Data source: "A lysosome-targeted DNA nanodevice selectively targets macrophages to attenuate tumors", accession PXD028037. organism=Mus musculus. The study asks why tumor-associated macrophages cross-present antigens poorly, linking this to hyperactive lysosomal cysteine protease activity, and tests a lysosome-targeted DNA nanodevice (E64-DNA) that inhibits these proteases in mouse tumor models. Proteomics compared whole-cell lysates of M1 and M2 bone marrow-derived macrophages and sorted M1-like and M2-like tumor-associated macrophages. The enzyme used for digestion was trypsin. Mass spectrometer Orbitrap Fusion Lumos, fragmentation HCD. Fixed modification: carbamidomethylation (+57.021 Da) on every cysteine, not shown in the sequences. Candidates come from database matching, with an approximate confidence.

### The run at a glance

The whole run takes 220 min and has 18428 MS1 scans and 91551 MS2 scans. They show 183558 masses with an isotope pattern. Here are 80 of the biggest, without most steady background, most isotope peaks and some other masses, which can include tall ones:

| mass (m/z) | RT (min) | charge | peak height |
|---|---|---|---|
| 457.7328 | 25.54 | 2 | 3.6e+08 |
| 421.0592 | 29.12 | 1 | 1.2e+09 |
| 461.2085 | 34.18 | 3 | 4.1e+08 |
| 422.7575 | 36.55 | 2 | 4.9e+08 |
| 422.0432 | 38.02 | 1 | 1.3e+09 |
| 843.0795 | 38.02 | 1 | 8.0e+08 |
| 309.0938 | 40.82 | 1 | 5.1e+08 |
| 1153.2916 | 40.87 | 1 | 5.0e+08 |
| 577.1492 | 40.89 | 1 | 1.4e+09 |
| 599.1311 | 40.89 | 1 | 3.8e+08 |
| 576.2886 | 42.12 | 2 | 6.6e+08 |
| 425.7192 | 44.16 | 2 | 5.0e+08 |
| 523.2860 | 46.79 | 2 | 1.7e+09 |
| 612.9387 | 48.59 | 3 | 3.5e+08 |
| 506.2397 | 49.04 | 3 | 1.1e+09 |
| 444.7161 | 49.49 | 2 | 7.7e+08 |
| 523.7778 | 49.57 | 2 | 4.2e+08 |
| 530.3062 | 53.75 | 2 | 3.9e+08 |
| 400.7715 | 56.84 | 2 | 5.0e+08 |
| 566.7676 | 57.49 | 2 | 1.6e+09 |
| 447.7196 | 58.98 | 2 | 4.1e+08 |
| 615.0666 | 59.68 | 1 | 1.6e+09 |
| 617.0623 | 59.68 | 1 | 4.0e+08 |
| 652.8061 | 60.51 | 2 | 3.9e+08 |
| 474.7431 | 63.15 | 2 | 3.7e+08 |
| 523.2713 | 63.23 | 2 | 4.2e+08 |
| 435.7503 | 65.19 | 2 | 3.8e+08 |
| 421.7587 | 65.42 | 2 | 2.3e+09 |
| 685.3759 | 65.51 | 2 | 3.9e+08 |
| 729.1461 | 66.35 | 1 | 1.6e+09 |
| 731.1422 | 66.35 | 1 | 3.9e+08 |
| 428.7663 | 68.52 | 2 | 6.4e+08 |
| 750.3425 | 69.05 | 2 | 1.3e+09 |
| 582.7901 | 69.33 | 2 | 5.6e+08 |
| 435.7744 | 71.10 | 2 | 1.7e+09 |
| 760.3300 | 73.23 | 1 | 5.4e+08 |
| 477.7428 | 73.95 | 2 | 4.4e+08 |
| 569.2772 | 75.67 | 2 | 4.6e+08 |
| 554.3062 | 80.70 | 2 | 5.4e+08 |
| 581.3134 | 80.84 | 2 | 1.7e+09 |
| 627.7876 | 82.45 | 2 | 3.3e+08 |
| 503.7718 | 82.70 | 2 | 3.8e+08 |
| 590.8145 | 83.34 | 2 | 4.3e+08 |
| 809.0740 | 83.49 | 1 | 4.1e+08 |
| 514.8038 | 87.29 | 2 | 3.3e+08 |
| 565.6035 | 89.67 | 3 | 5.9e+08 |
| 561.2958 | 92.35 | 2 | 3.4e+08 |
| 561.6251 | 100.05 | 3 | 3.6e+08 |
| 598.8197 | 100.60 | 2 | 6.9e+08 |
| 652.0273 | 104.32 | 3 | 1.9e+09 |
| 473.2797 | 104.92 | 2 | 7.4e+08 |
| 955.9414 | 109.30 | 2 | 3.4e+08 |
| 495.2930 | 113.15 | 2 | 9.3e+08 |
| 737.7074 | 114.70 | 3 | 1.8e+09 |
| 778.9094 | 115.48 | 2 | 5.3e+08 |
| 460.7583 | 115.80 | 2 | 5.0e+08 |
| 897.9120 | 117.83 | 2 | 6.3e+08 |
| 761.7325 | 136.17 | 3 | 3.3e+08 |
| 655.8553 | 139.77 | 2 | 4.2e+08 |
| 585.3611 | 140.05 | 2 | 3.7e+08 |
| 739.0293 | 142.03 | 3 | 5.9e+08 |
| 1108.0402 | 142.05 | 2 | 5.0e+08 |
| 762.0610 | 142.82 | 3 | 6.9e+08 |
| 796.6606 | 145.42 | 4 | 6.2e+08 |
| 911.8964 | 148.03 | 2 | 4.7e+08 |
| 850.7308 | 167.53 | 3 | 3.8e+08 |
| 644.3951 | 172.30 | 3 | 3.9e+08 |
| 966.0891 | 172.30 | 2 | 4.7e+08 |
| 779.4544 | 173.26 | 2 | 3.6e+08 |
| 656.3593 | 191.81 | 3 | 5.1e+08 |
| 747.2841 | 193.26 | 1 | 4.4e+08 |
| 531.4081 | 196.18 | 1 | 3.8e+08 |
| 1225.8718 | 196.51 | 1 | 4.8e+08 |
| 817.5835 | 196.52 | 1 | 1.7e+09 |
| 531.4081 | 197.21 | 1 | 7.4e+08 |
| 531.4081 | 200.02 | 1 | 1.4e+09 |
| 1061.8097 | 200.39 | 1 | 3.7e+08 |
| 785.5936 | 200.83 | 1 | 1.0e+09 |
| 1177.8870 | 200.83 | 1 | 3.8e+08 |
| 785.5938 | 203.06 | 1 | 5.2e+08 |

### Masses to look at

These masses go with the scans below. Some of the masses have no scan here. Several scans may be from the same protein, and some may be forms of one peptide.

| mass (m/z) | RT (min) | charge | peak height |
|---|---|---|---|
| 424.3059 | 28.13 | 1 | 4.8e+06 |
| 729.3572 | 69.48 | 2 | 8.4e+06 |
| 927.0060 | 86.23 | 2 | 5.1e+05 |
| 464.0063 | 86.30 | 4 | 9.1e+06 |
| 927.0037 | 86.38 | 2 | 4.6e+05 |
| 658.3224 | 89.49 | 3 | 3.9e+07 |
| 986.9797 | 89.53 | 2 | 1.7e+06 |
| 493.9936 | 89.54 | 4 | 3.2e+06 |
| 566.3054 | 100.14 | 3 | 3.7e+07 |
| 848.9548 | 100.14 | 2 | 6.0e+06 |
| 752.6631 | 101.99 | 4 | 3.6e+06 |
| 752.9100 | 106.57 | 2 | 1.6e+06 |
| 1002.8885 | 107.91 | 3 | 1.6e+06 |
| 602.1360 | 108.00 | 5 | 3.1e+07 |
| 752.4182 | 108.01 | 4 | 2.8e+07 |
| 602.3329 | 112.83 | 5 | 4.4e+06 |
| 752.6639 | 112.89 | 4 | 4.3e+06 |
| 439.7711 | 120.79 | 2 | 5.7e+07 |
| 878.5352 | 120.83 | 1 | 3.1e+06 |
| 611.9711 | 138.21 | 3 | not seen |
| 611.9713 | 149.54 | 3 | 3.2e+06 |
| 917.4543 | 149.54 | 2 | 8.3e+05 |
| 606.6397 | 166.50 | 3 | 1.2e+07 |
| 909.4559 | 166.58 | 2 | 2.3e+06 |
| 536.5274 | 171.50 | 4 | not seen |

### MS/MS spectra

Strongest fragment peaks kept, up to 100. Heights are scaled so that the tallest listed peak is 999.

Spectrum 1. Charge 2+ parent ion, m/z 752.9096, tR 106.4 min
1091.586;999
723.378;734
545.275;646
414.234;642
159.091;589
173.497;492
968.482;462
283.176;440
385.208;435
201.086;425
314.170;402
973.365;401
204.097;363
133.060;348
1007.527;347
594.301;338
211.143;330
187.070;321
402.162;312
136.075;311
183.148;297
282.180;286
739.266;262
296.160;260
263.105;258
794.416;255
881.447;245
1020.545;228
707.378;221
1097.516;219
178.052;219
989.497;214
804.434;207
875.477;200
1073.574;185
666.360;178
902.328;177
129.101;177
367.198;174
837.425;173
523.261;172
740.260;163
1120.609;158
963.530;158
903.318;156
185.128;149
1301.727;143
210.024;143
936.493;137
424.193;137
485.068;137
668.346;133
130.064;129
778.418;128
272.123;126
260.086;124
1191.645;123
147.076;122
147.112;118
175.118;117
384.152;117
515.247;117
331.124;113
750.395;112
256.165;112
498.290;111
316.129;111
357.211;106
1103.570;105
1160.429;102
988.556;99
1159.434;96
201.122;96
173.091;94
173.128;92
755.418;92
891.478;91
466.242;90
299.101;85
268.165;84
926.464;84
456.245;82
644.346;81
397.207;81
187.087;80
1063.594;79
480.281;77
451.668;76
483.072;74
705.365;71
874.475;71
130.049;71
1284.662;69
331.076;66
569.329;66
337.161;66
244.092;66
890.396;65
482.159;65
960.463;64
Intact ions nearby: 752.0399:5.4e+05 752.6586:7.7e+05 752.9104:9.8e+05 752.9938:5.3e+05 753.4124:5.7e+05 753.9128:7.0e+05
Putative IDs:
#1 EALAIAVSHAGAPIAN (prob. 99%)
Protein: Cis-aconitate decarboxylase (Acod1, P54987)
Annotation:
- b12, 1091.586
- y4, 414.234
- b4, 385.208
- b2, 201.086
- b3, 314.170
- y2, 204.097
- y1, 133.060
- y11, 1007.527
- y2-NH3, 187.070
- internal API, 282.180
- b3-H2O, 296.160
- b11, 1020.545
- y11-H2O, 989.497
- b12-H2O, 1073.574
- b4-H2O, 367.198
- y9, 837.425
- y12, 1120.609
- b10, 963.530
- b14, 1301.727
- y10, 936.493
- y13, 1191.645
- y8, 750.395
- internal ALA, 256.165
- b5, 498.290
- a4, 357.211
- y12-NH3, 1103.570
- a2, 173.091
- b8, 755.418
- y14-NH3²⁺, 644.346
- y4-NH3, 397.207
- a12, 1063.594
- b5-H2O, 480.281
- b9-H2O, 874.475
- b6, 569.329
- internal HAGA, 337.161

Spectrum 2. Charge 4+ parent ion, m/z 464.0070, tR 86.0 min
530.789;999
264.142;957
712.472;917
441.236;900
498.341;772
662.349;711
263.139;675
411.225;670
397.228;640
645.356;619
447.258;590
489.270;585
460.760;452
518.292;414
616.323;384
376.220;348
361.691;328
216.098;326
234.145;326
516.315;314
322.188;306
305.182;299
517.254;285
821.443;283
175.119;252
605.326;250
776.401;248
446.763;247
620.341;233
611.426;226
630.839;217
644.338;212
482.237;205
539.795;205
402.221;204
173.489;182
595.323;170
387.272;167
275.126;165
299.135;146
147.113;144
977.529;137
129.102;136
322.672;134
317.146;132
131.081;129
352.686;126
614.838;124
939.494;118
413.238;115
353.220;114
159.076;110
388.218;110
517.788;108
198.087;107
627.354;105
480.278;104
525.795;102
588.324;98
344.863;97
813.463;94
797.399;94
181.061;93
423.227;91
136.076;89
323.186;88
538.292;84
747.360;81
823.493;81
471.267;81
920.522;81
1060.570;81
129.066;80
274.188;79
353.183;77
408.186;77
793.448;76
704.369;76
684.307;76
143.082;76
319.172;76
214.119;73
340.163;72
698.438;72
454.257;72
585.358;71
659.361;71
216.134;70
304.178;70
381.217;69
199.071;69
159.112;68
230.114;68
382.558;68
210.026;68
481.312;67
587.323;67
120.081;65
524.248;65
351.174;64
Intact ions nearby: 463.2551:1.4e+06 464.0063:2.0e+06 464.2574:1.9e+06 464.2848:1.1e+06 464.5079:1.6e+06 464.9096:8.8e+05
Putative IDs:
#1 RFHPPSVVGTLGSAAAASK (prob. 99%)
Protein: Cis-aconitate decarboxylase (Acod1, P54987)
Annotation:
- b10-H2O²⁺, 530.789
- b3, 441.236
- y8, 662.349
- b7²⁺, 411.225
- y5, 447.258
- b9²⁺, 489.270
- b8²⁺, 460.760
- y6, 518.292
- y4, 376.220
- b6²⁺, 361.691
- internal GSA, 216.098
- y2, 234.145
- y3, 305.182
- b7, 821.443
- y7, 605.326
- y8-H2O, 644.338
- b10²⁺, 539.795
- b7-H2O²⁺, 402.221
- y1, 147.113
- b9, 977.529
- y1-H2O, 129.102
- y8-H2O²⁺, 322.672
- internal GT-CO, 131.081
- b6-H2O²⁺, 352.686
- a3, 413.238
- internal GT, 159.076
- y9²⁺, 388.218
- internal GSA-H2O, 198.087
- b3-H2O, 423.227
- b4, 538.292
- b10-H2O, 1060.570
- a7, 793.448
- b6-H2O, 704.369
- internal AA, 143.082
- internal AAA, 214.119
- b13-H2O²⁺, 659.361
- y2-H2O, 216.134
- b2, 304.178
- internal PPSV, 381.217
- internal SAA, 230.114
- imm F, 120.081

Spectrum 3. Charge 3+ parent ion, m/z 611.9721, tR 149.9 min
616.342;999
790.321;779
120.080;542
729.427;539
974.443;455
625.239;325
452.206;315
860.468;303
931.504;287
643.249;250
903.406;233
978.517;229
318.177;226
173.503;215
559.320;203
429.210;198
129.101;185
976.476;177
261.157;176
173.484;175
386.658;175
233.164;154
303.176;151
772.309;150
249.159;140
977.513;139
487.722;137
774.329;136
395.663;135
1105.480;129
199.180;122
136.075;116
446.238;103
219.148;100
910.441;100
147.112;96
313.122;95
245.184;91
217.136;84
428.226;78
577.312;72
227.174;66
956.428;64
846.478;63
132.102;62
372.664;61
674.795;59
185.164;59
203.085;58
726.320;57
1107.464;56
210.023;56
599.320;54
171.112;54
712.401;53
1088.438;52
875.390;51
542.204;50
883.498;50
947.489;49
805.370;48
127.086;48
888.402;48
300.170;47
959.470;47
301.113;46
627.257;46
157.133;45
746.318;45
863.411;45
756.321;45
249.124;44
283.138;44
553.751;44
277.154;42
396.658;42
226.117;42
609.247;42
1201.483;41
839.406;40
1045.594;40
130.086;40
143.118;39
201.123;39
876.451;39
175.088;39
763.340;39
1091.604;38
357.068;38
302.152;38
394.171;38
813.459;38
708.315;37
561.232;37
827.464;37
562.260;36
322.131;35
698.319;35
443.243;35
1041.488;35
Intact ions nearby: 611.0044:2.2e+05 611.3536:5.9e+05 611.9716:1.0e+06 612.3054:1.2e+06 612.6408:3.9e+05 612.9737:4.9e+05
Putative IDs:
#1 HGM[Oxidation]EATFLAMLGLQGNK (prob. 99%)
Protein: Cis-aconitate decarboxylase (Acod1, P54987)
Annotation:
- y6, 616.342
- b7, 790.321
- imm F, 120.080
- y7, 729.427
- b9, 974.443
- b6-H2O, 625.239
- b8²⁺, 452.206
- y8, 860.468
- y9, 931.504
- b6, 643.249
- b8, 903.406
- y3, 318.177
- y5, 559.320
- y4-NH3, 429.210
- y1-H2O, 129.101
- y2, 261.157
- b7-H2O²⁺, 386.658
- b7-H2O, 772.309
- b9²⁺, 487.722
- b7²⁺, 395.663
- b10, 1105.480
- y4, 446.238
- b9-CH4SO, 910.441
- y1, 147.112
- b6-H2O²⁺, 313.122
- y4-H2O, 428.226
- b9-H2O, 956.428
- internal AM, 203.085
- b7-CH4SO, 726.320
- y6-NH3, 599.320
- internal LG, 171.112
- y7-NH3, 712.401
- b5, 542.204
- internal TF, 249.124
- b8-CH4SO, 839.406
- y1-NH3, 130.086
- internal LG-CO, 143.118
- internal AM-CO, 175.088
- internal MLG, 302.152
- b6²⁺, 322.131
- b10-CH4SO, 1041.488

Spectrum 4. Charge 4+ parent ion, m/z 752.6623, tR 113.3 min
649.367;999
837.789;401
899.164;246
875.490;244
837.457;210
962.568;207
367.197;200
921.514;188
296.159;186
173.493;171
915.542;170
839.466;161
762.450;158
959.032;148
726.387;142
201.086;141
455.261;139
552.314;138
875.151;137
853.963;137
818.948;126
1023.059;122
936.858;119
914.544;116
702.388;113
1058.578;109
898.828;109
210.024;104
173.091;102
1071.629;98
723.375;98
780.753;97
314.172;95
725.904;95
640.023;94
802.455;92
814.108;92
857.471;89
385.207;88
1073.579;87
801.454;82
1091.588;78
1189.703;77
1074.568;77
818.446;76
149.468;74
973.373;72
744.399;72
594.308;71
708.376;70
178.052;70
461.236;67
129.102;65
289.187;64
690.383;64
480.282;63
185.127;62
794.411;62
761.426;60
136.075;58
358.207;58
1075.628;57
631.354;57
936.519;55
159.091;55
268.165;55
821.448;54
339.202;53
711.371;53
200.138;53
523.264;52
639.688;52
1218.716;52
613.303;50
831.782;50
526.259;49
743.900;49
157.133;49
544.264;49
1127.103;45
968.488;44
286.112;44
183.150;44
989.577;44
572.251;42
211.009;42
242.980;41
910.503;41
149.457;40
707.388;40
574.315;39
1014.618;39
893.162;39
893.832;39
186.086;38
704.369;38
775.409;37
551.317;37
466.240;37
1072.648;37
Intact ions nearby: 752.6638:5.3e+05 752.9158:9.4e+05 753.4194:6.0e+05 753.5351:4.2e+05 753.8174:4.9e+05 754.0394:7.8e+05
Against scan 1, this peptide measures about 1502.82 Da heavier. Shared peaks include scan 1's b2, b3, b4 and b12.
Putative IDs:
#1 EALAIAVSHAGAPIANAATQTKPLHIGN[Deamidated]AAK (prob. 95%)
Protein: Cis-aconitate decarboxylase (Acod1, P54987)
Annotation:
- y26³⁺+i, 837.789
- y28³⁺+i, 899.164
- y27³⁺+i, 875.490
- y26³⁺, 837.457
- b4-H2O, 367.197
- y9, 921.514
- b3-H2O, 296.159
- y19²⁺, 959.032
- b2, 201.086
- internal QTKP, 455.261
- y27³⁺, 875.151
- y17²⁺, 853.963
- y16²⁺+i, 818.948
- y21²⁺, 1023.059
- y29³⁺+i, 936.858
- y22²⁺, 1058.578
- y28³⁺, 898.828
- a2, 173.091
- y24³⁺, 780.753
- b3, 314.172
- y14²⁺, 725.904
- y19³⁺+i, 640.023
- b4, 385.207
- b12-H2O, 1073.579
- b12, 1091.588
- y16²⁺, 818.446
- b16²⁺+i, 744.399
- y5, 461.236
- y1-H2O, 129.102
- y3, 289.187
- y13²⁺, 690.383
- b5-H2O, 480.282
- y15²⁺, 761.426
- internal QTK, 358.207
- y12-NH3²⁺, 631.354
- y29³⁺, 936.519
- internal GAPI, 339.202
- y7, 711.371
- y2-H2O, 200.138
- y19³⁺, 639.688
- b16²⁺, 743.900
- y23²⁺, 1127.103
- y18²⁺, 910.503
- y6, 574.315
- b6-H2O, 551.317

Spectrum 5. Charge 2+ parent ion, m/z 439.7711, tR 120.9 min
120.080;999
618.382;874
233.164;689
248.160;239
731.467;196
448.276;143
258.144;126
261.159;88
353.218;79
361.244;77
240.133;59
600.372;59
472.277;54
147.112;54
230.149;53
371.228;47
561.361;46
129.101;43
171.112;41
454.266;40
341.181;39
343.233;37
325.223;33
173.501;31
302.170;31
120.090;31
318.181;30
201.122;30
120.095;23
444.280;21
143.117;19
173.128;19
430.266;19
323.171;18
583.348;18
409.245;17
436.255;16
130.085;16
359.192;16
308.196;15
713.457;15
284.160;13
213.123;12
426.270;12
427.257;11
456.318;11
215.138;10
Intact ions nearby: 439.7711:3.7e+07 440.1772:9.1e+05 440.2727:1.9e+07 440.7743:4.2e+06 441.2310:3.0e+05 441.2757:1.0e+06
Putative IDs:
#1 FLGLSLTK (prob. 99%)
Protein: Cis-aconitate decarboxylase (Acod1, P54987)
Annotation:
- imm F, 120.080
- y6, 618.382
- a2, 233.164
- y2, 248.160
- y7, 731.467
- y4, 448.276
- internal GLS, 258.144
- b2, 261.159
- y3, 361.244
- internal GLS-H2O, 240.133
- y6-H2O, 600.372
- y1, 147.112
- y2-H2O, 230.149
- internal LGLS, 371.228
- y5, 561.361
- y1-H2O, 129.101
- internal LG, 171.112
- y3-H2O, 343.233
- internal SLT, 302.170
- b3, 318.181
- internal LS, 201.122
- internal LG-CO, 143.117
- internal LS-CO, 173.128
- y4-H2O, 430.266
- y1-NH3, 130.085
- y7-H2O, 713.457
- internal SLT-H2O, 284.160
- internal LT, 215.138

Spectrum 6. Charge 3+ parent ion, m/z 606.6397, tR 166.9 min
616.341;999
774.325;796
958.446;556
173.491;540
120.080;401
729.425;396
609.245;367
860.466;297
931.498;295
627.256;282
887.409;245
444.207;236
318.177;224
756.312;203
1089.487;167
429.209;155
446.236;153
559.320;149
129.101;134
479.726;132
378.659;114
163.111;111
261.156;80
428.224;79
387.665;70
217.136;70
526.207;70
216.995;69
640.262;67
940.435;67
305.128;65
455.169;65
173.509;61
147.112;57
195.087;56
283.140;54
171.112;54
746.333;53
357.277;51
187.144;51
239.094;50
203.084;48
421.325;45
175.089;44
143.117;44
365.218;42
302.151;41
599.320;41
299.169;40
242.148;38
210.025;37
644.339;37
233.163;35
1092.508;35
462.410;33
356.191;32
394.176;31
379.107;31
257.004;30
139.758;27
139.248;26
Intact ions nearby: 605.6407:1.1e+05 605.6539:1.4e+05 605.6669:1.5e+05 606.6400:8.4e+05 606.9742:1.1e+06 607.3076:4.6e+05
Relative to scan 3, this peptide measures about 16.00 Da lighter. Shared peaks include scan 3's y2, y3, y4, y5, y6, y7, y8 and y9. Shifted by that mass, divided by the ion's charge: scan 3's b5 to 526.207, b6 to 627.256, b7 to 774.325, b7²⁺ to 387.665, b8 to 887.409.
Putative IDs:
#1 HGMEATFLAMLGLQGNK (prob. 99%)
Protein: Cis-aconitate decarboxylase (Acod1, P54987)
Annotation:
- y6, 616.341
- b7, 774.325
- b9, 958.446
- imm F, 120.080
- y7, 729.425
- b6-H2O, 609.245
- y8, 860.466
- y9, 931.498
- b6, 627.256
- b8, 887.409
- b8²⁺, 444.207
- y3, 318.177
- b7-H2O, 756.312
- b10, 1089.487
- y4-NH3, 429.209
- y4, 446.236
- y5, 559.320
- y1-H2O, 129.101
- b9²⁺, 479.726
- b7-H2O²⁺, 378.659
- y2, 261.156
- y4-H2O, 428.224
- b7²⁺, 387.665
- b5, 526.207
- b9-H2O, 940.435
- b6-H2O²⁺, 305.128
- b4, 455.169
- y1, 147.112
- b2, 195.087
- internal LG, 171.112
- a7, 746.333
- internal AM, 203.084
- internal AM-CO, 175.089
- internal LG-CO, 143.117
- y7²⁺, 365.218
- internal MLG, 302.151
- y6-NH3, 599.320
- internal GLQ, 299.169
- internal LQ, 242.148
- internal GLQG, 356.191

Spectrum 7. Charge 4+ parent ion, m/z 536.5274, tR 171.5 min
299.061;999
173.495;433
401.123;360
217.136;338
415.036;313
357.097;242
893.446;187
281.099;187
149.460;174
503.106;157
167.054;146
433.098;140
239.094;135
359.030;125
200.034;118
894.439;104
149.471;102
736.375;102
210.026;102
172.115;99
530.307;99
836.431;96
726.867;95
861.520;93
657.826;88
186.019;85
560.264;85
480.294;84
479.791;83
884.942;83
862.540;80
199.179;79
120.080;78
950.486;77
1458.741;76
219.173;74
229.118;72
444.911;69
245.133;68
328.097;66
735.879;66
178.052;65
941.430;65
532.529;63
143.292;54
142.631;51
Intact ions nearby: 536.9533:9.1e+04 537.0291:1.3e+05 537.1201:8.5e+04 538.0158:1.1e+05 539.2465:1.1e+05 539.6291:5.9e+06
Putative IDs:
#1 MILDSLGVGFLGTGTEVFHK, carrying a sodium ion in place of a proton (+21.982 Da) at an undetermined site (prob. 40%)
Protein: Cis-aconitate decarboxylase (Acod1, P54987), if the peptide is right
Annotation:
- a2, 217.136
- y17²⁺, 893.446
- y14²⁺+i, 736.375
- y4, 530.307
- y14-H2O²⁺, 726.867
- y12²⁺, 657.826
- b5, 560.264
- y17-NH3²⁺, 884.942
- imm F, 120.080
- b2, 245.133
- y14²⁺, 735.879

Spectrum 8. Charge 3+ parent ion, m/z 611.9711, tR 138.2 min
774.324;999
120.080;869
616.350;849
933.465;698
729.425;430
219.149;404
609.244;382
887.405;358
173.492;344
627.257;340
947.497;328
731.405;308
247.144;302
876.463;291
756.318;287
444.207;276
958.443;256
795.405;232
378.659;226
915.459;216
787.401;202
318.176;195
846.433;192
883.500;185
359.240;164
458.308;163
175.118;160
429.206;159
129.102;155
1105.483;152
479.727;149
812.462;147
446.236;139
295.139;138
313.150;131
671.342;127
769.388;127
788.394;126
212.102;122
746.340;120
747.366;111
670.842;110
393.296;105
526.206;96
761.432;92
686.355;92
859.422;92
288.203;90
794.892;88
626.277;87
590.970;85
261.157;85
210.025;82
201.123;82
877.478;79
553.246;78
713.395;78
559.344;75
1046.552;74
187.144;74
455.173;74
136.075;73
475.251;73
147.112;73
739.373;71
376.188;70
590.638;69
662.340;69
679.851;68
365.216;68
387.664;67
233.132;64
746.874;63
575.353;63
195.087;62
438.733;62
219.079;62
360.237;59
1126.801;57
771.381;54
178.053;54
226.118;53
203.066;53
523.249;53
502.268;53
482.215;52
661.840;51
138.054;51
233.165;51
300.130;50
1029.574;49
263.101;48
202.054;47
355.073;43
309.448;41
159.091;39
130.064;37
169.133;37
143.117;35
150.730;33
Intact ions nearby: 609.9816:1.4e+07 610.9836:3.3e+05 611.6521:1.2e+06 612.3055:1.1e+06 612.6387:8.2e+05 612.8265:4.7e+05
Same precursor as scan 3, but 12 min earlier. A modification may sit on another residue here, which would move the fragments between the two sites. Recurring here: scan 3's b10, y1, y2, y3, y4, y6 and y7.
Putative IDs:
#1 HGMEATFLAM[Oxidation]LGLQGNK (prob. 99%)
Protein: Cis-aconitate decarboxylase (Acod1, P54987)
Annotation:
- b7, 774.324
- imm F, 120.080
- y6, 616.350
- y7, 729.425
- b6-H2O, 609.244
- b8, 887.405
- b6, 627.257
- y9, 947.497
- y8, 876.463
- b7-H2O, 756.318
- b8²⁺, 444.207
- b9, 958.443
- b7-H2O²⁺, 378.659
- y3, 318.176
- y9-CH4SO, 883.500
- y4-NH3, 429.206
- y1-H2O, 129.102
- b10, 1105.483
- b9²⁺, 479.727
- y8-CH4SO, 812.462
- y4, 446.236
- b5, 526.206
- y8-NH3, 859.422
- prec-CH4SO³⁺+i, 590.970
- y2, 261.157
- b10²⁺, 553.246
- b4, 455.173
- y1, 147.112
- prec-CH4SO³⁺, 590.638
- y7²⁺, 365.216
- b7²⁺, 387.664
- b2, 195.087
- y8²⁺, 438.733
- b4-H2O²⁺, 219.079
- internal QGN, 300.130
Probably mixed in: VFLDPNTLSDDGTVALR/3 at m/z 611.65, with y1 175.118, b2 247.144, y2 288.203, y3 359.240, y4 458.308, b4 475.251, b6 686.355, y7 731.405, b7 787.401, y8 846.433, y9 933.465, y10 1046.552

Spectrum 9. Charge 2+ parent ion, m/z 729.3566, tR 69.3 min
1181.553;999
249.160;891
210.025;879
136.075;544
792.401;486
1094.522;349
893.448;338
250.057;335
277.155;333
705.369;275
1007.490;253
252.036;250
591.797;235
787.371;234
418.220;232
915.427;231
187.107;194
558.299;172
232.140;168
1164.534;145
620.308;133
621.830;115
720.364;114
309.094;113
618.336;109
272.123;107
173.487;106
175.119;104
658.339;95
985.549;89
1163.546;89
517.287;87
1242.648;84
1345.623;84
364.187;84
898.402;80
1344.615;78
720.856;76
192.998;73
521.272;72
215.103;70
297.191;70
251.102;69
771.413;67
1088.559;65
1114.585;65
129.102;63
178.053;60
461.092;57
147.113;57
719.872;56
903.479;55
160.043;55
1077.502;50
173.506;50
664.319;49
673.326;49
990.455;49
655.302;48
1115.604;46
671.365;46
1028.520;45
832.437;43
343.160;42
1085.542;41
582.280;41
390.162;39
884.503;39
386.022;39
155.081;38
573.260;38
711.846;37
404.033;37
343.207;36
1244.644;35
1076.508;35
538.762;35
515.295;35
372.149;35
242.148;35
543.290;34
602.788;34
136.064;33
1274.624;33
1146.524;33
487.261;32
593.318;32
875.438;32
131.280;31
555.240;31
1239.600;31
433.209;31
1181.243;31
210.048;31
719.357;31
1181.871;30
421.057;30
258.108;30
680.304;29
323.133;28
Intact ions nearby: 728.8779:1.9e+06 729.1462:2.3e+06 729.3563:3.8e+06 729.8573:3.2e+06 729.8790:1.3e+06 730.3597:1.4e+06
Putative IDs:
#1 IYSSNTSSTVWGR (prob. 99%)
Protein: Cis-aconitate decarboxylase (Acod1, P54987)
Annotation:
- y11, 1181.553
- a2, 249.160
- imm Y, 136.075
- y7, 792.401
- y10, 1094.522
- y8, 893.448
- b2, 277.155
- y6, 705.369
- y9, 1007.490
- y3, 418.220
- y2, 232.140
- y11-NH3, 1164.534
- y5, 618.336
- y1, 175.119
- y11-H2O, 1163.546
- y4, 517.287
- y12+i, 1345.623
- b3, 364.187
- y12, 1344.615
- internal YS, 251.102
- y10-NH3, 1077.502
- y9-NH3, 990.455
- y11-H2O²⁺, 582.280
- internal SSNT, 390.162
- y10-H2O, 1076.508
- y10-H2O²⁺, 538.762
- y8-H2O, 875.438
- b4-H2O, 433.209

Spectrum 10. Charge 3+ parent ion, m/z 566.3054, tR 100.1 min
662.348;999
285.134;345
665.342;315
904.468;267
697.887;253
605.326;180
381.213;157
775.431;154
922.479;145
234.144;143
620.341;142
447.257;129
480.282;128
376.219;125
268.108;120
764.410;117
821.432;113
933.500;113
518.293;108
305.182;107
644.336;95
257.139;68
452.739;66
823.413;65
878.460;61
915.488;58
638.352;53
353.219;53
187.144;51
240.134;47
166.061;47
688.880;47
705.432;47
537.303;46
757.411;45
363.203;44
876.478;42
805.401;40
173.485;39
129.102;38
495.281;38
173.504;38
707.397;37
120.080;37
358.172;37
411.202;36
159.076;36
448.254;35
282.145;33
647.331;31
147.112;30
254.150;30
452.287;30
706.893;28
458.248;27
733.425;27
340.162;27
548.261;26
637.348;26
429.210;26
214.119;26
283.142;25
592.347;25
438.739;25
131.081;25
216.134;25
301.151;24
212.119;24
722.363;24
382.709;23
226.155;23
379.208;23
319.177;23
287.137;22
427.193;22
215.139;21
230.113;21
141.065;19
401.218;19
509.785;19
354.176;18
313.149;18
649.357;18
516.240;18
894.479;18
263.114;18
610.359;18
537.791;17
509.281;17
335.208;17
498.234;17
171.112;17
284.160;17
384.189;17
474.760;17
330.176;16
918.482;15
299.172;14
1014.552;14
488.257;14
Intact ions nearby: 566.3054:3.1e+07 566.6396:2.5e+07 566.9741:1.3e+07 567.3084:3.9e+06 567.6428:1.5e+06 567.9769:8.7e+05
Against scan 2, the neutral mass is about 156.10 Da lighter. Recurring here: scan 2's y1, y2, y3, y4, y5, y6, y7 and y8. Moved by the same mass, divided by the ion's charge: scan 2's b3 to 285.134 (b2 here), b7 to 665.342 (b6 here), b8²⁺ to 382.709 (b7²⁺ here), b9 to 821.432 (b8 here).
Putative IDs:
#1 FHPPSVVGTLGSAAAASK (prob. 99%)
Protein: Cis-aconitate decarboxylase (Acod1, P54987)
Annotation:
- y8, 662.348
- b2, 285.134
- b6, 665.342
- b9-H2O, 904.468
- y16-H2O²⁺, 697.887
- y7, 605.326
- internal PPSV, 381.213
- y9, 775.431
- b9, 922.479
- y2, 234.144
- y5, 447.257
- internal PPSVV, 480.282
- y4, 376.219
- b7, 764.410
- b8, 821.432
- y11, 933.500
- y6, 518.293
- y3, 305.182
- y8-H2O, 644.336
- a2, 257.139
- b9-H2O²⁺, 452.739
- y11-H2O, 915.488
- internal TL-CO, 187.144
- internal PPSVVG, 537.303
- y10, 876.478
- y1-H2O, 129.102
- y16²⁺+i, 707.397
- imm F, 120.080
- internal GT, 159.076
- internal PPS, 282.145
- b6-H2O, 647.331
- y1, 147.112
- y16²⁺, 706.893
- y11-H2O²⁺, 458.248
- b5-H2O, 548.261
- a6, 637.348
- internal AAA, 214.119
- y10²⁺, 438.739
- internal GT-CO, 131.081
- y2-H2O, 216.134
- internal SAAA, 301.151
- b7²⁺, 382.709
- internal GSAA, 287.137
- internal TL, 215.139
- internal SAA, 230.113
- internal GT-H2O, 141.065
- b10-H2O²⁺+i, 509.785
- y15-H2O²⁺, 649.357
- a9, 894.479
- b11-H2O²⁺, 537.791
- b10-H2O²⁺, 509.281
- internal LG, 171.112
- internal PSV, 284.160
- y12-H2O, 1014.552

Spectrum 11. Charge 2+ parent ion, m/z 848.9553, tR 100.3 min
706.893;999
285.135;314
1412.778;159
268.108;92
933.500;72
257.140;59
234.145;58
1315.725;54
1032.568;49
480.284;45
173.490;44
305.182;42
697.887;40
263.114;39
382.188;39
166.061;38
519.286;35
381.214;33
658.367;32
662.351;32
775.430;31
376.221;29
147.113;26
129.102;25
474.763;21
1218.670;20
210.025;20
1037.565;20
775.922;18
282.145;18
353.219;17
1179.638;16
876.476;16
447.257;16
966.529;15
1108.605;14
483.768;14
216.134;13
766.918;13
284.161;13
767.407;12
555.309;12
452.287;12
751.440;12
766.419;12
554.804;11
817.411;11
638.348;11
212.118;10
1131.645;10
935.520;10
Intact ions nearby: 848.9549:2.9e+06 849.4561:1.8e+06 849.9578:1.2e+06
Same neutral mass as scan 10, at another charge and at about the same time. The peaks in common include scan 10's y3, y4, y5, y8, y9, y10, y11 and y16²⁺.
Putative IDs:
#1 FHPPSVVGTLGSAAAASK (prob. 99%)
Protein: Cis-aconitate decarboxylase (Acod1, P54987)
Annotation:
- y16²⁺, 706.893
- b2, 285.135
- y16, 1412.778
- y11, 933.500
- a2, 257.140
- y2, 234.145
- y15, 1315.725
- y12, 1032.568
- internal PPSVV, 480.284
- y3, 305.182
- y16-H2O²⁺, 697.887
- b3, 382.188
- internal PPSV, 381.214
- y15²⁺, 658.367
- y8, 662.351
- y9, 775.430
- y4, 376.221
- y1, 147.113
- y1-H2O, 129.102
- y14, 1218.670
- internal PPS, 282.145
- y10, 876.476
- y5, 447.257
- y2-H2O, 216.134
- y17-NH3²⁺, 766.918
- internal PSV, 284.161
- y17-H2O²⁺, 766.419
- y13, 1131.645

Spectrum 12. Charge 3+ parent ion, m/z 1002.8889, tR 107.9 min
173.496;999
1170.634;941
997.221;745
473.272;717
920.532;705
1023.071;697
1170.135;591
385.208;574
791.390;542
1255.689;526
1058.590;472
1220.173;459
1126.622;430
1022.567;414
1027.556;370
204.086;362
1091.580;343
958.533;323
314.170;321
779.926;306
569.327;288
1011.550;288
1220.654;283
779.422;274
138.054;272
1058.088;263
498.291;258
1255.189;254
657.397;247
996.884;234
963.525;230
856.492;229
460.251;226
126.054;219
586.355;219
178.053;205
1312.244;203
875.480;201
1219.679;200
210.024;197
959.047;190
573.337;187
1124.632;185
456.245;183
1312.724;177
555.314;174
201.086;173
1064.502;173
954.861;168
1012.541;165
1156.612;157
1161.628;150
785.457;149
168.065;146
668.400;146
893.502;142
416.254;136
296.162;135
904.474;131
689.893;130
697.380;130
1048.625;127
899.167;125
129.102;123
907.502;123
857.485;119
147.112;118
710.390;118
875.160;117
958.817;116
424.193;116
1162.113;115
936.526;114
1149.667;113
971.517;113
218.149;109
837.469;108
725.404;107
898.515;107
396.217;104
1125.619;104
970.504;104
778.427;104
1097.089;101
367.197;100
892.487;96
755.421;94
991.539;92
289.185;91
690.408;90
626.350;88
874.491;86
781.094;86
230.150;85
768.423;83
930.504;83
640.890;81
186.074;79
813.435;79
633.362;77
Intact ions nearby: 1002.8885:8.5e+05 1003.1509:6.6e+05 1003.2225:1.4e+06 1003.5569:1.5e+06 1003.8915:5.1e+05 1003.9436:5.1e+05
Compared with scan 4, this peptide measures about 0.98 Da lighter. The peaks in common include that scan's b2, b3, b4, b12 and y3. Moved by the same mass, divided by the ion's charge: that scan's y5 to 460.251, y6 to 573.337, y7 to 710.390, y9 to 920.532, y13²⁺ to 689.893.
Putative IDs:
#1 EALAIAVSHAGAPIANAATQTKPLHIGNAAK (prob. 99%)
Protein: Cis-aconitate decarboxylase (Acod1, P54987)
Annotation:
- b13-H2O, 1170.634
- prec-NH3³⁺, 997.221
- y9, 920.532
- y21²⁺+i, 1023.071
- y24²⁺, 1170.135
- b4, 385.208
- y26²⁺+i, 1255.689
- y22²⁺+i, 1058.590
- y25²⁺+i, 1220.173
- y23²⁺, 1126.622
- y21²⁺, 1022.567
- b12, 1091.580
- y19²⁺, 958.533
- b3, 314.170
- b17²⁺+i, 779.926
- b6, 569.327
- b17²⁺, 779.422
- y22²⁺, 1058.088
- b5, 498.291
- y26²⁺, 1255.189
- prec-H2O³⁺, 996.884
- b10, 963.525
- y5, 460.251
- y25²⁺, 1219.679
- y6, 573.337
- b2, 201.086
- y24-NH3²⁺, 1161.628
- b7, 668.400
- b3-H2O, 296.162
- y13²⁺, 689.893
- y10, 1048.625
- y1-H2O, 129.102
- y1, 147.112
- y7, 710.390
- y11, 1149.667
- b21-NH3²⁺, 971.517
- y2, 218.149
- y14²⁺, 725.404
- b4-H2O, 367.197
- b9, 892.487
- b8, 755.421
- y3, 289.185
- b9-H2O, 874.491
- internal TK, 230.150

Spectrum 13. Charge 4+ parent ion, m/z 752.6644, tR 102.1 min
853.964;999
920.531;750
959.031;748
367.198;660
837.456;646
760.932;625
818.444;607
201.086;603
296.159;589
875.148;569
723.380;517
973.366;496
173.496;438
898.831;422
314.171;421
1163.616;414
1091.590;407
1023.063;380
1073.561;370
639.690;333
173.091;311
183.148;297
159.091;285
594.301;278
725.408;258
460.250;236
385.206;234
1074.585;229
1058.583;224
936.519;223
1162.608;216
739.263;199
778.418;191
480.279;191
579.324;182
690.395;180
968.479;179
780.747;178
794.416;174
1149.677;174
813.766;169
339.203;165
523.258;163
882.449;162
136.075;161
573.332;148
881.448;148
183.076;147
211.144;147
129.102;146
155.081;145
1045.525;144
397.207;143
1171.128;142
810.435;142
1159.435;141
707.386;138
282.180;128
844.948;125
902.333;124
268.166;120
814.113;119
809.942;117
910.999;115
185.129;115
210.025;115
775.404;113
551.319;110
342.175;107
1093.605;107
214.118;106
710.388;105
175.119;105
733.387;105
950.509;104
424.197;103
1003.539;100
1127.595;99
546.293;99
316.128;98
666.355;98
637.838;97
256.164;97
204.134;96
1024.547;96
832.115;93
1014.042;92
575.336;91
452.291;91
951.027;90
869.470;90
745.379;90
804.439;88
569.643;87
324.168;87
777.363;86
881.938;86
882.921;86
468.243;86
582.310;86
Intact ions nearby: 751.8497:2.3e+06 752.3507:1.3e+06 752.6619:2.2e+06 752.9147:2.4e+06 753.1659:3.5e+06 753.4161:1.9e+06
The same precursor as scan 4, but 11 min earlier. A modification may sit on another residue here, which would move the fragments between the two sites. The peaks in common include that scan's y19³⁺, y21²⁺, y22²⁺, y24³⁺, y26³⁺, y27³⁺, y28³⁺ and y29³⁺.
Putative IDs:
#1 EALAIAVSHAGAPIAN[Deamidated]AATQTKPLHIGNAAK (prob. 98%)
Protein: Cis-aconitate decarboxylase (Acod1, P54987)
Annotation:
- y17²⁺, 853.964
- y9, 920.531
- y19²⁺, 959.031
- b4-H2O, 367.198
- y26³⁺, 837.456
- y15²⁺, 760.932
- y16²⁺, 818.444
- b2, 201.086
- b3-H2O, 296.159
- y27³⁺, 875.148
- y28³⁺, 898.831
- b3, 314.171
- b12, 1091.590
- y21²⁺, 1023.063
- b12-H2O, 1073.561
- y19³⁺, 639.690
- a2, 173.091
- internal PI-CO, 183.148
- y14²⁺, 725.408
- y5, 460.250
- b4, 385.206
- y22²⁺, 1058.583
- y29³⁺, 936.519
- b5-H2O, 480.279
- y24³⁺, 780.747
- y11, 1149.677
- y25³⁺, 813.766
- internal GAPI, 339.203
- y6, 573.332
- b2-H2O, 183.076
- internal PI, 211.144
- y1-H2O, 129.102
- internal PIAN[Deamidated], 397.207
- internal API, 282.180
- y17-H2O²⁺, 844.948
- y16-NH3²⁺, 809.942
- internal AL, 185.129
- b6-H2O, 551.319
- y7, 710.388
- y19-NH3²⁺, 950.509
- b12²⁺, 546.293
- internal ALA, 256.164
- y21-H2O²⁺, 1014.042
- y11²⁺, 575.336
- y17³⁺, 569.643
- internal VSH, 324.168
- internal PIAN[Deamidated]A, 468.243

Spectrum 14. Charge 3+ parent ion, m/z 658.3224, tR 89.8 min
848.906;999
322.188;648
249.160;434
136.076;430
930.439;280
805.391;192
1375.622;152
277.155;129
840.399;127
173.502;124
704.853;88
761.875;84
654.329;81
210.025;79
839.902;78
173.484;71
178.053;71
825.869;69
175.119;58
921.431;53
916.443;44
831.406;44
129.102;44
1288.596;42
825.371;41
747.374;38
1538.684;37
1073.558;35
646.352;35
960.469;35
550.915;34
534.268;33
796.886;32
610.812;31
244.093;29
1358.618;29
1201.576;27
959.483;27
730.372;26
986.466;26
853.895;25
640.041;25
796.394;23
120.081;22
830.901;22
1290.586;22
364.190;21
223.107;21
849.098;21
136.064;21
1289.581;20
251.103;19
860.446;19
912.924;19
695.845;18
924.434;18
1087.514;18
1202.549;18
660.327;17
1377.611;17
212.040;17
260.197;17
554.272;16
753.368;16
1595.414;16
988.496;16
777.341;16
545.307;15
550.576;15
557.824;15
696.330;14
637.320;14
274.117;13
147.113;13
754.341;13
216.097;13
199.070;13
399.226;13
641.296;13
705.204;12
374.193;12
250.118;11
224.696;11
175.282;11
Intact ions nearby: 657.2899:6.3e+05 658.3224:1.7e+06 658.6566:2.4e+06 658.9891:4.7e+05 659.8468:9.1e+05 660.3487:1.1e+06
Against scan 9, this peptide measures about 515.25 Da heavier. Shared peaks include scan 9's b2, b3 and y1.
Putative IDs:
#1 IYSSNTSSTVWGRPDFR (prob. 99%)
Protein: Cis-aconitate decarboxylase (Acod1, P54987)
Annotation:
- y15²⁺, 848.906
- y2, 322.188
- a2, 249.160
- imm Y, 136.076
- y16²⁺, 930.439
- y14²⁺, 805.391
- b2, 277.155
- y15-NH3²⁺, 840.399
- y12²⁺, 704.853
- y13²⁺, 761.875
- y11²⁺, 654.329
- y15-H2O²⁺, 839.902
- y1, 175.119
- y16-H2O²⁺, 921.431
- y7-NH3, 916.443
- y4, 534.268
- y10²⁺, 610.812
- imm F, 120.081
- b3, 364.190
- internal YS-CO, 223.107
- internal YS, 251.103
- y12-H2O²⁺, 695.845
- y13-NH3²⁺, 753.368
- internal NT, 216.097

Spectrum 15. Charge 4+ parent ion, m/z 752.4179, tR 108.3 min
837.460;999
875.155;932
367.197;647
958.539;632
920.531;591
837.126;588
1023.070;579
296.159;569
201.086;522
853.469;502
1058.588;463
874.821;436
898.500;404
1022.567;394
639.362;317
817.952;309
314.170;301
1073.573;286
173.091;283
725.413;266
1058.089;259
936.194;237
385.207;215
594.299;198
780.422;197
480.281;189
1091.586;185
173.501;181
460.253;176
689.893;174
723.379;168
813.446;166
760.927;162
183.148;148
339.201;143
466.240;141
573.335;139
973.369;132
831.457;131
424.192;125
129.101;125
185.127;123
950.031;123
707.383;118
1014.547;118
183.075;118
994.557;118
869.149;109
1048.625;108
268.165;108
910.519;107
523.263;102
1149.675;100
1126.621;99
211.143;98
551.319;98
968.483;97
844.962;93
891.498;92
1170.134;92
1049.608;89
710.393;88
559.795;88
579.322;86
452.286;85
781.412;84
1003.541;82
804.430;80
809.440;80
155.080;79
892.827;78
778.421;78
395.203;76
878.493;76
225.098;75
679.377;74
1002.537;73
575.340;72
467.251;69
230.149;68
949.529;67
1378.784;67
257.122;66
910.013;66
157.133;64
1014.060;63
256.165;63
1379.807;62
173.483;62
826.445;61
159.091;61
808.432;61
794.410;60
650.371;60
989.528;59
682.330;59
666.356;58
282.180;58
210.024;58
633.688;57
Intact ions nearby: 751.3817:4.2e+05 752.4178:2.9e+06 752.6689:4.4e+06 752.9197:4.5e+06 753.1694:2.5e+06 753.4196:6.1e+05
The same neutral mass as scan 12, in a different charge state and at about the same time. Recurring here: that scan's y11, y13²⁺, y14²⁺, y19²⁺, y21²⁺, y22²⁺, y23²⁺ and y24²⁺.
Putative IDs:
#1 EALAIAVSHAGAPIANAATQTKPLHIGNAAK (prob. 99%)
Protein: Cis-aconitate decarboxylase (Acod1, P54987)
Annotation:
- y26³⁺+i, 837.460
- y27³⁺+i, 875.155
- b4-H2O, 367.197
- y19²⁺, 958.539
- y9, 920.531
- y26³⁺, 837.126
- y21²⁺+i, 1023.070
- b3-H2O, 296.159
- b2, 201.086
- y17²⁺, 853.469
- y22²⁺+i, 1058.588
- y27³⁺, 874.821
- y28³⁺, 898.500
- y21²⁺, 1022.567
- y16²⁺, 817.952
- b3, 314.170
- b12-H2O, 1073.573
- a2, 173.091
- y14²⁺, 725.413
- y22²⁺, 1058.089
- y29³⁺, 936.194
- b4, 385.207
- y24³⁺, 780.422
- b5-H2O, 480.281
- b12, 1091.586
- y5, 460.253
- y13²⁺, 689.893
- y25³⁺, 813.446
- y15²⁺, 760.927
- internal PI-CO, 183.148
- internal GAPI, 339.201
- y6, 573.335
- y1-H2O, 129.101
- internal AL, 185.127
- y19-NH3²⁺, 950.031
- b2-H2O, 183.075
- y10, 1048.625
- y18²⁺+i, 910.519
- y11, 1149.675
- y23²⁺, 1126.621
- internal PI, 211.143
- b6-H2O, 551.319
- y17-NH3²⁺, 844.962
- y24²⁺, 1170.134
- y7, 710.393
- b11-H2O+i, 1003.541
- y16-NH3²⁺, 809.440
- internal AVSH, 395.203
- internal SH, 225.098
- b11-H2O, 1002.537
- y11²⁺, 575.340
- internal TK, 230.149
- y19-H2O²⁺, 949.529
- y13, 1378.784
- internal ANA, 257.122
- y18²⁺, 910.013
- internal AL-CO, 157.133
- y21-NH3²⁺, 1014.060
- internal ALA, 256.165
- internal API, 282.180

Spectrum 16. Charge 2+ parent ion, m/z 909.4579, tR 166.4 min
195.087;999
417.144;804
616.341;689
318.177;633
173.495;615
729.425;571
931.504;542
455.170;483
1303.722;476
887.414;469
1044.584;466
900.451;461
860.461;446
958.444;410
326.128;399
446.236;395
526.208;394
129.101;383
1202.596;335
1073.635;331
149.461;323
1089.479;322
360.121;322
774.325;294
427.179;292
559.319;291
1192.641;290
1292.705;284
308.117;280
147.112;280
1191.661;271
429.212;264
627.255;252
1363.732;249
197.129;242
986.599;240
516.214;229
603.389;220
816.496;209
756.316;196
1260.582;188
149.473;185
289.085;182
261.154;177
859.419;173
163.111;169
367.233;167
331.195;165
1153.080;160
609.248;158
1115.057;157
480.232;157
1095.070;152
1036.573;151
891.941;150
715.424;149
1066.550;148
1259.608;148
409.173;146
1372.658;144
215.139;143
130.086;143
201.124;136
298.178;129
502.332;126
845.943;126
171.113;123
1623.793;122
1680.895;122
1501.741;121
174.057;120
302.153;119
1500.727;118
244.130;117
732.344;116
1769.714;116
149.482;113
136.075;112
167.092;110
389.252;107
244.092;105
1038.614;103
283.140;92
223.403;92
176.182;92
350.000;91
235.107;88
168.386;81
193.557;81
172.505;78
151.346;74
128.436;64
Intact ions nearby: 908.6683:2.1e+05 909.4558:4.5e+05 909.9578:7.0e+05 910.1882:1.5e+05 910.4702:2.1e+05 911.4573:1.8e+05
Same neutral mass as scan 6, at another charge. Recurring here: that scan's y2, y3, y4, y5, y6, y7, y8 and y9.
Putative IDs:
#1 HGMEATFLAMLGLQGNK (prob. 99%)
Protein: Cis-aconitate decarboxylase (Acod1, P54987)
Annotation:
- b2, 195.087
- y6, 616.341
- y3, 318.177
- y7, 729.425
- y9, 931.504
- b4, 455.170
- b8, 887.414
- y10, 1044.584
- prec-H2O²⁺, 900.451
- y8, 860.461
- b9, 958.444
- b3, 326.128
- y4, 446.236
- b5, 526.208
- y1-H2O, 129.101
- b10, 1089.479
- b7, 774.325
- y5, 559.319
- y12, 1292.705
- b3-H2O, 308.117
- y1, 147.112
- y11, 1191.661
- y4-NH3, 429.212
- b6, 627.255
- y13, 1363.732
- b7-H2O, 756.316
- y2, 261.154
- b6-H2O, 609.248
- b12, 1259.608
- b13, 1372.658
- y1-NH3, 130.086
- internal LG, 171.113
- b14+i, 1501.741
- internal MLG, 302.153
- b14, 1500.727
- y2-NH3, 244.130
- a2, 167.092

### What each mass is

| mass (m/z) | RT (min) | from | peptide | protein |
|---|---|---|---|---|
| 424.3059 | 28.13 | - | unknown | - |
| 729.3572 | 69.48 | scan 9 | IYSSNTSSTVWGR | Acod1 |
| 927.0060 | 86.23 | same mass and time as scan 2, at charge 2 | RFHPPSVVGTLGSAAAASK | Acod1 |
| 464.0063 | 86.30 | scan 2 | RFHPPSVVGTLGSAAAASK | Acod1 |
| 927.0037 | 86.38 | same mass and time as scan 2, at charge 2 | RFHPPSVVGTLGSAAAASK | Acod1 |
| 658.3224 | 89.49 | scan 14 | IYSSNTSSTVWGRPDFR | Acod1 |
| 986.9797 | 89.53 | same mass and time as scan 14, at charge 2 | IYSSNTSSTVWGRPDFR | Acod1 |
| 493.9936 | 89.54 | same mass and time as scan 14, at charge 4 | IYSSNTSSTVWGRPDFR | Acod1 |
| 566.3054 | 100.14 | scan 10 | FHPPSVVGTLGSAAAASK | Acod1 |
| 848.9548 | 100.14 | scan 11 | FHPPSVVGTLGSAAAASK | Acod1 |
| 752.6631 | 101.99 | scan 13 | EALAIAVSHAGAPIAN[Deamidated]AATQTKPLHIGNAAK | Acod1 |
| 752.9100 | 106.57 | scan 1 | EALAIAVSHAGAPIAN | Acod1 |
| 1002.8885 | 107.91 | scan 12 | EALAIAVSHAGAPIANAATQTKPLHIGNAAK | Acod1 |
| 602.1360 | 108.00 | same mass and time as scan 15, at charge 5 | EALAIAVSHAGAPIANAATQTKPLHIGNAAK | Acod1 |
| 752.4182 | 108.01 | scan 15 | EALAIAVSHAGAPIANAATQTKPLHIGNAAK | Acod1 |
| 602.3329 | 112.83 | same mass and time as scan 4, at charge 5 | EALAIAVSHAGAPIANAATQTKPLHIGN[Deamidated]AAK | Acod1 |
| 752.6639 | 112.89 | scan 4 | EALAIAVSHAGAPIANAATQTKPLHIGN[Deamidated]AAK | Acod1 |
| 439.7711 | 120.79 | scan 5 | FLGLSLTK | Acod1 |
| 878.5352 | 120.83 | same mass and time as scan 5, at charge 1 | FLGLSLTK | Acod1 |
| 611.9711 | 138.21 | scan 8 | HGMEATFLAM[Oxidation]LGLQGNK | Acod1 |
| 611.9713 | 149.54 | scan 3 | HGM[Oxidation]EATFLAMLGLQGNK | Acod1 |
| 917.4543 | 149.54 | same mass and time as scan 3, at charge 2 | HGM[Oxidation]EATFLAMLGLQGNK | Acod1 |
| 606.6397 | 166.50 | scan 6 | HGMEATFLAMLGLQGNK | Acod1 |
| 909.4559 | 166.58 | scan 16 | HGMEATFLAMLGLQGNK | Acod1 |
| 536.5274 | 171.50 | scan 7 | MILDSLGVGFLGTGTEVFHK + a sodium ion in place of a proton (+21.982 Da) (site open) (only a guess) | Acod1, if the peptide is right |

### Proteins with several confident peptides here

- Scans 1, 2, 3, 4, 5, 6, 8, 9, 10, 11, 12, 13, 14, 15 and 16: 8 peptides of Cis-aconitate decarboxylase (Acod1, P54987). These scans cover residues 59-75, 157-183 and 186-233 of its 488 residues. Scan 7 may belong here too.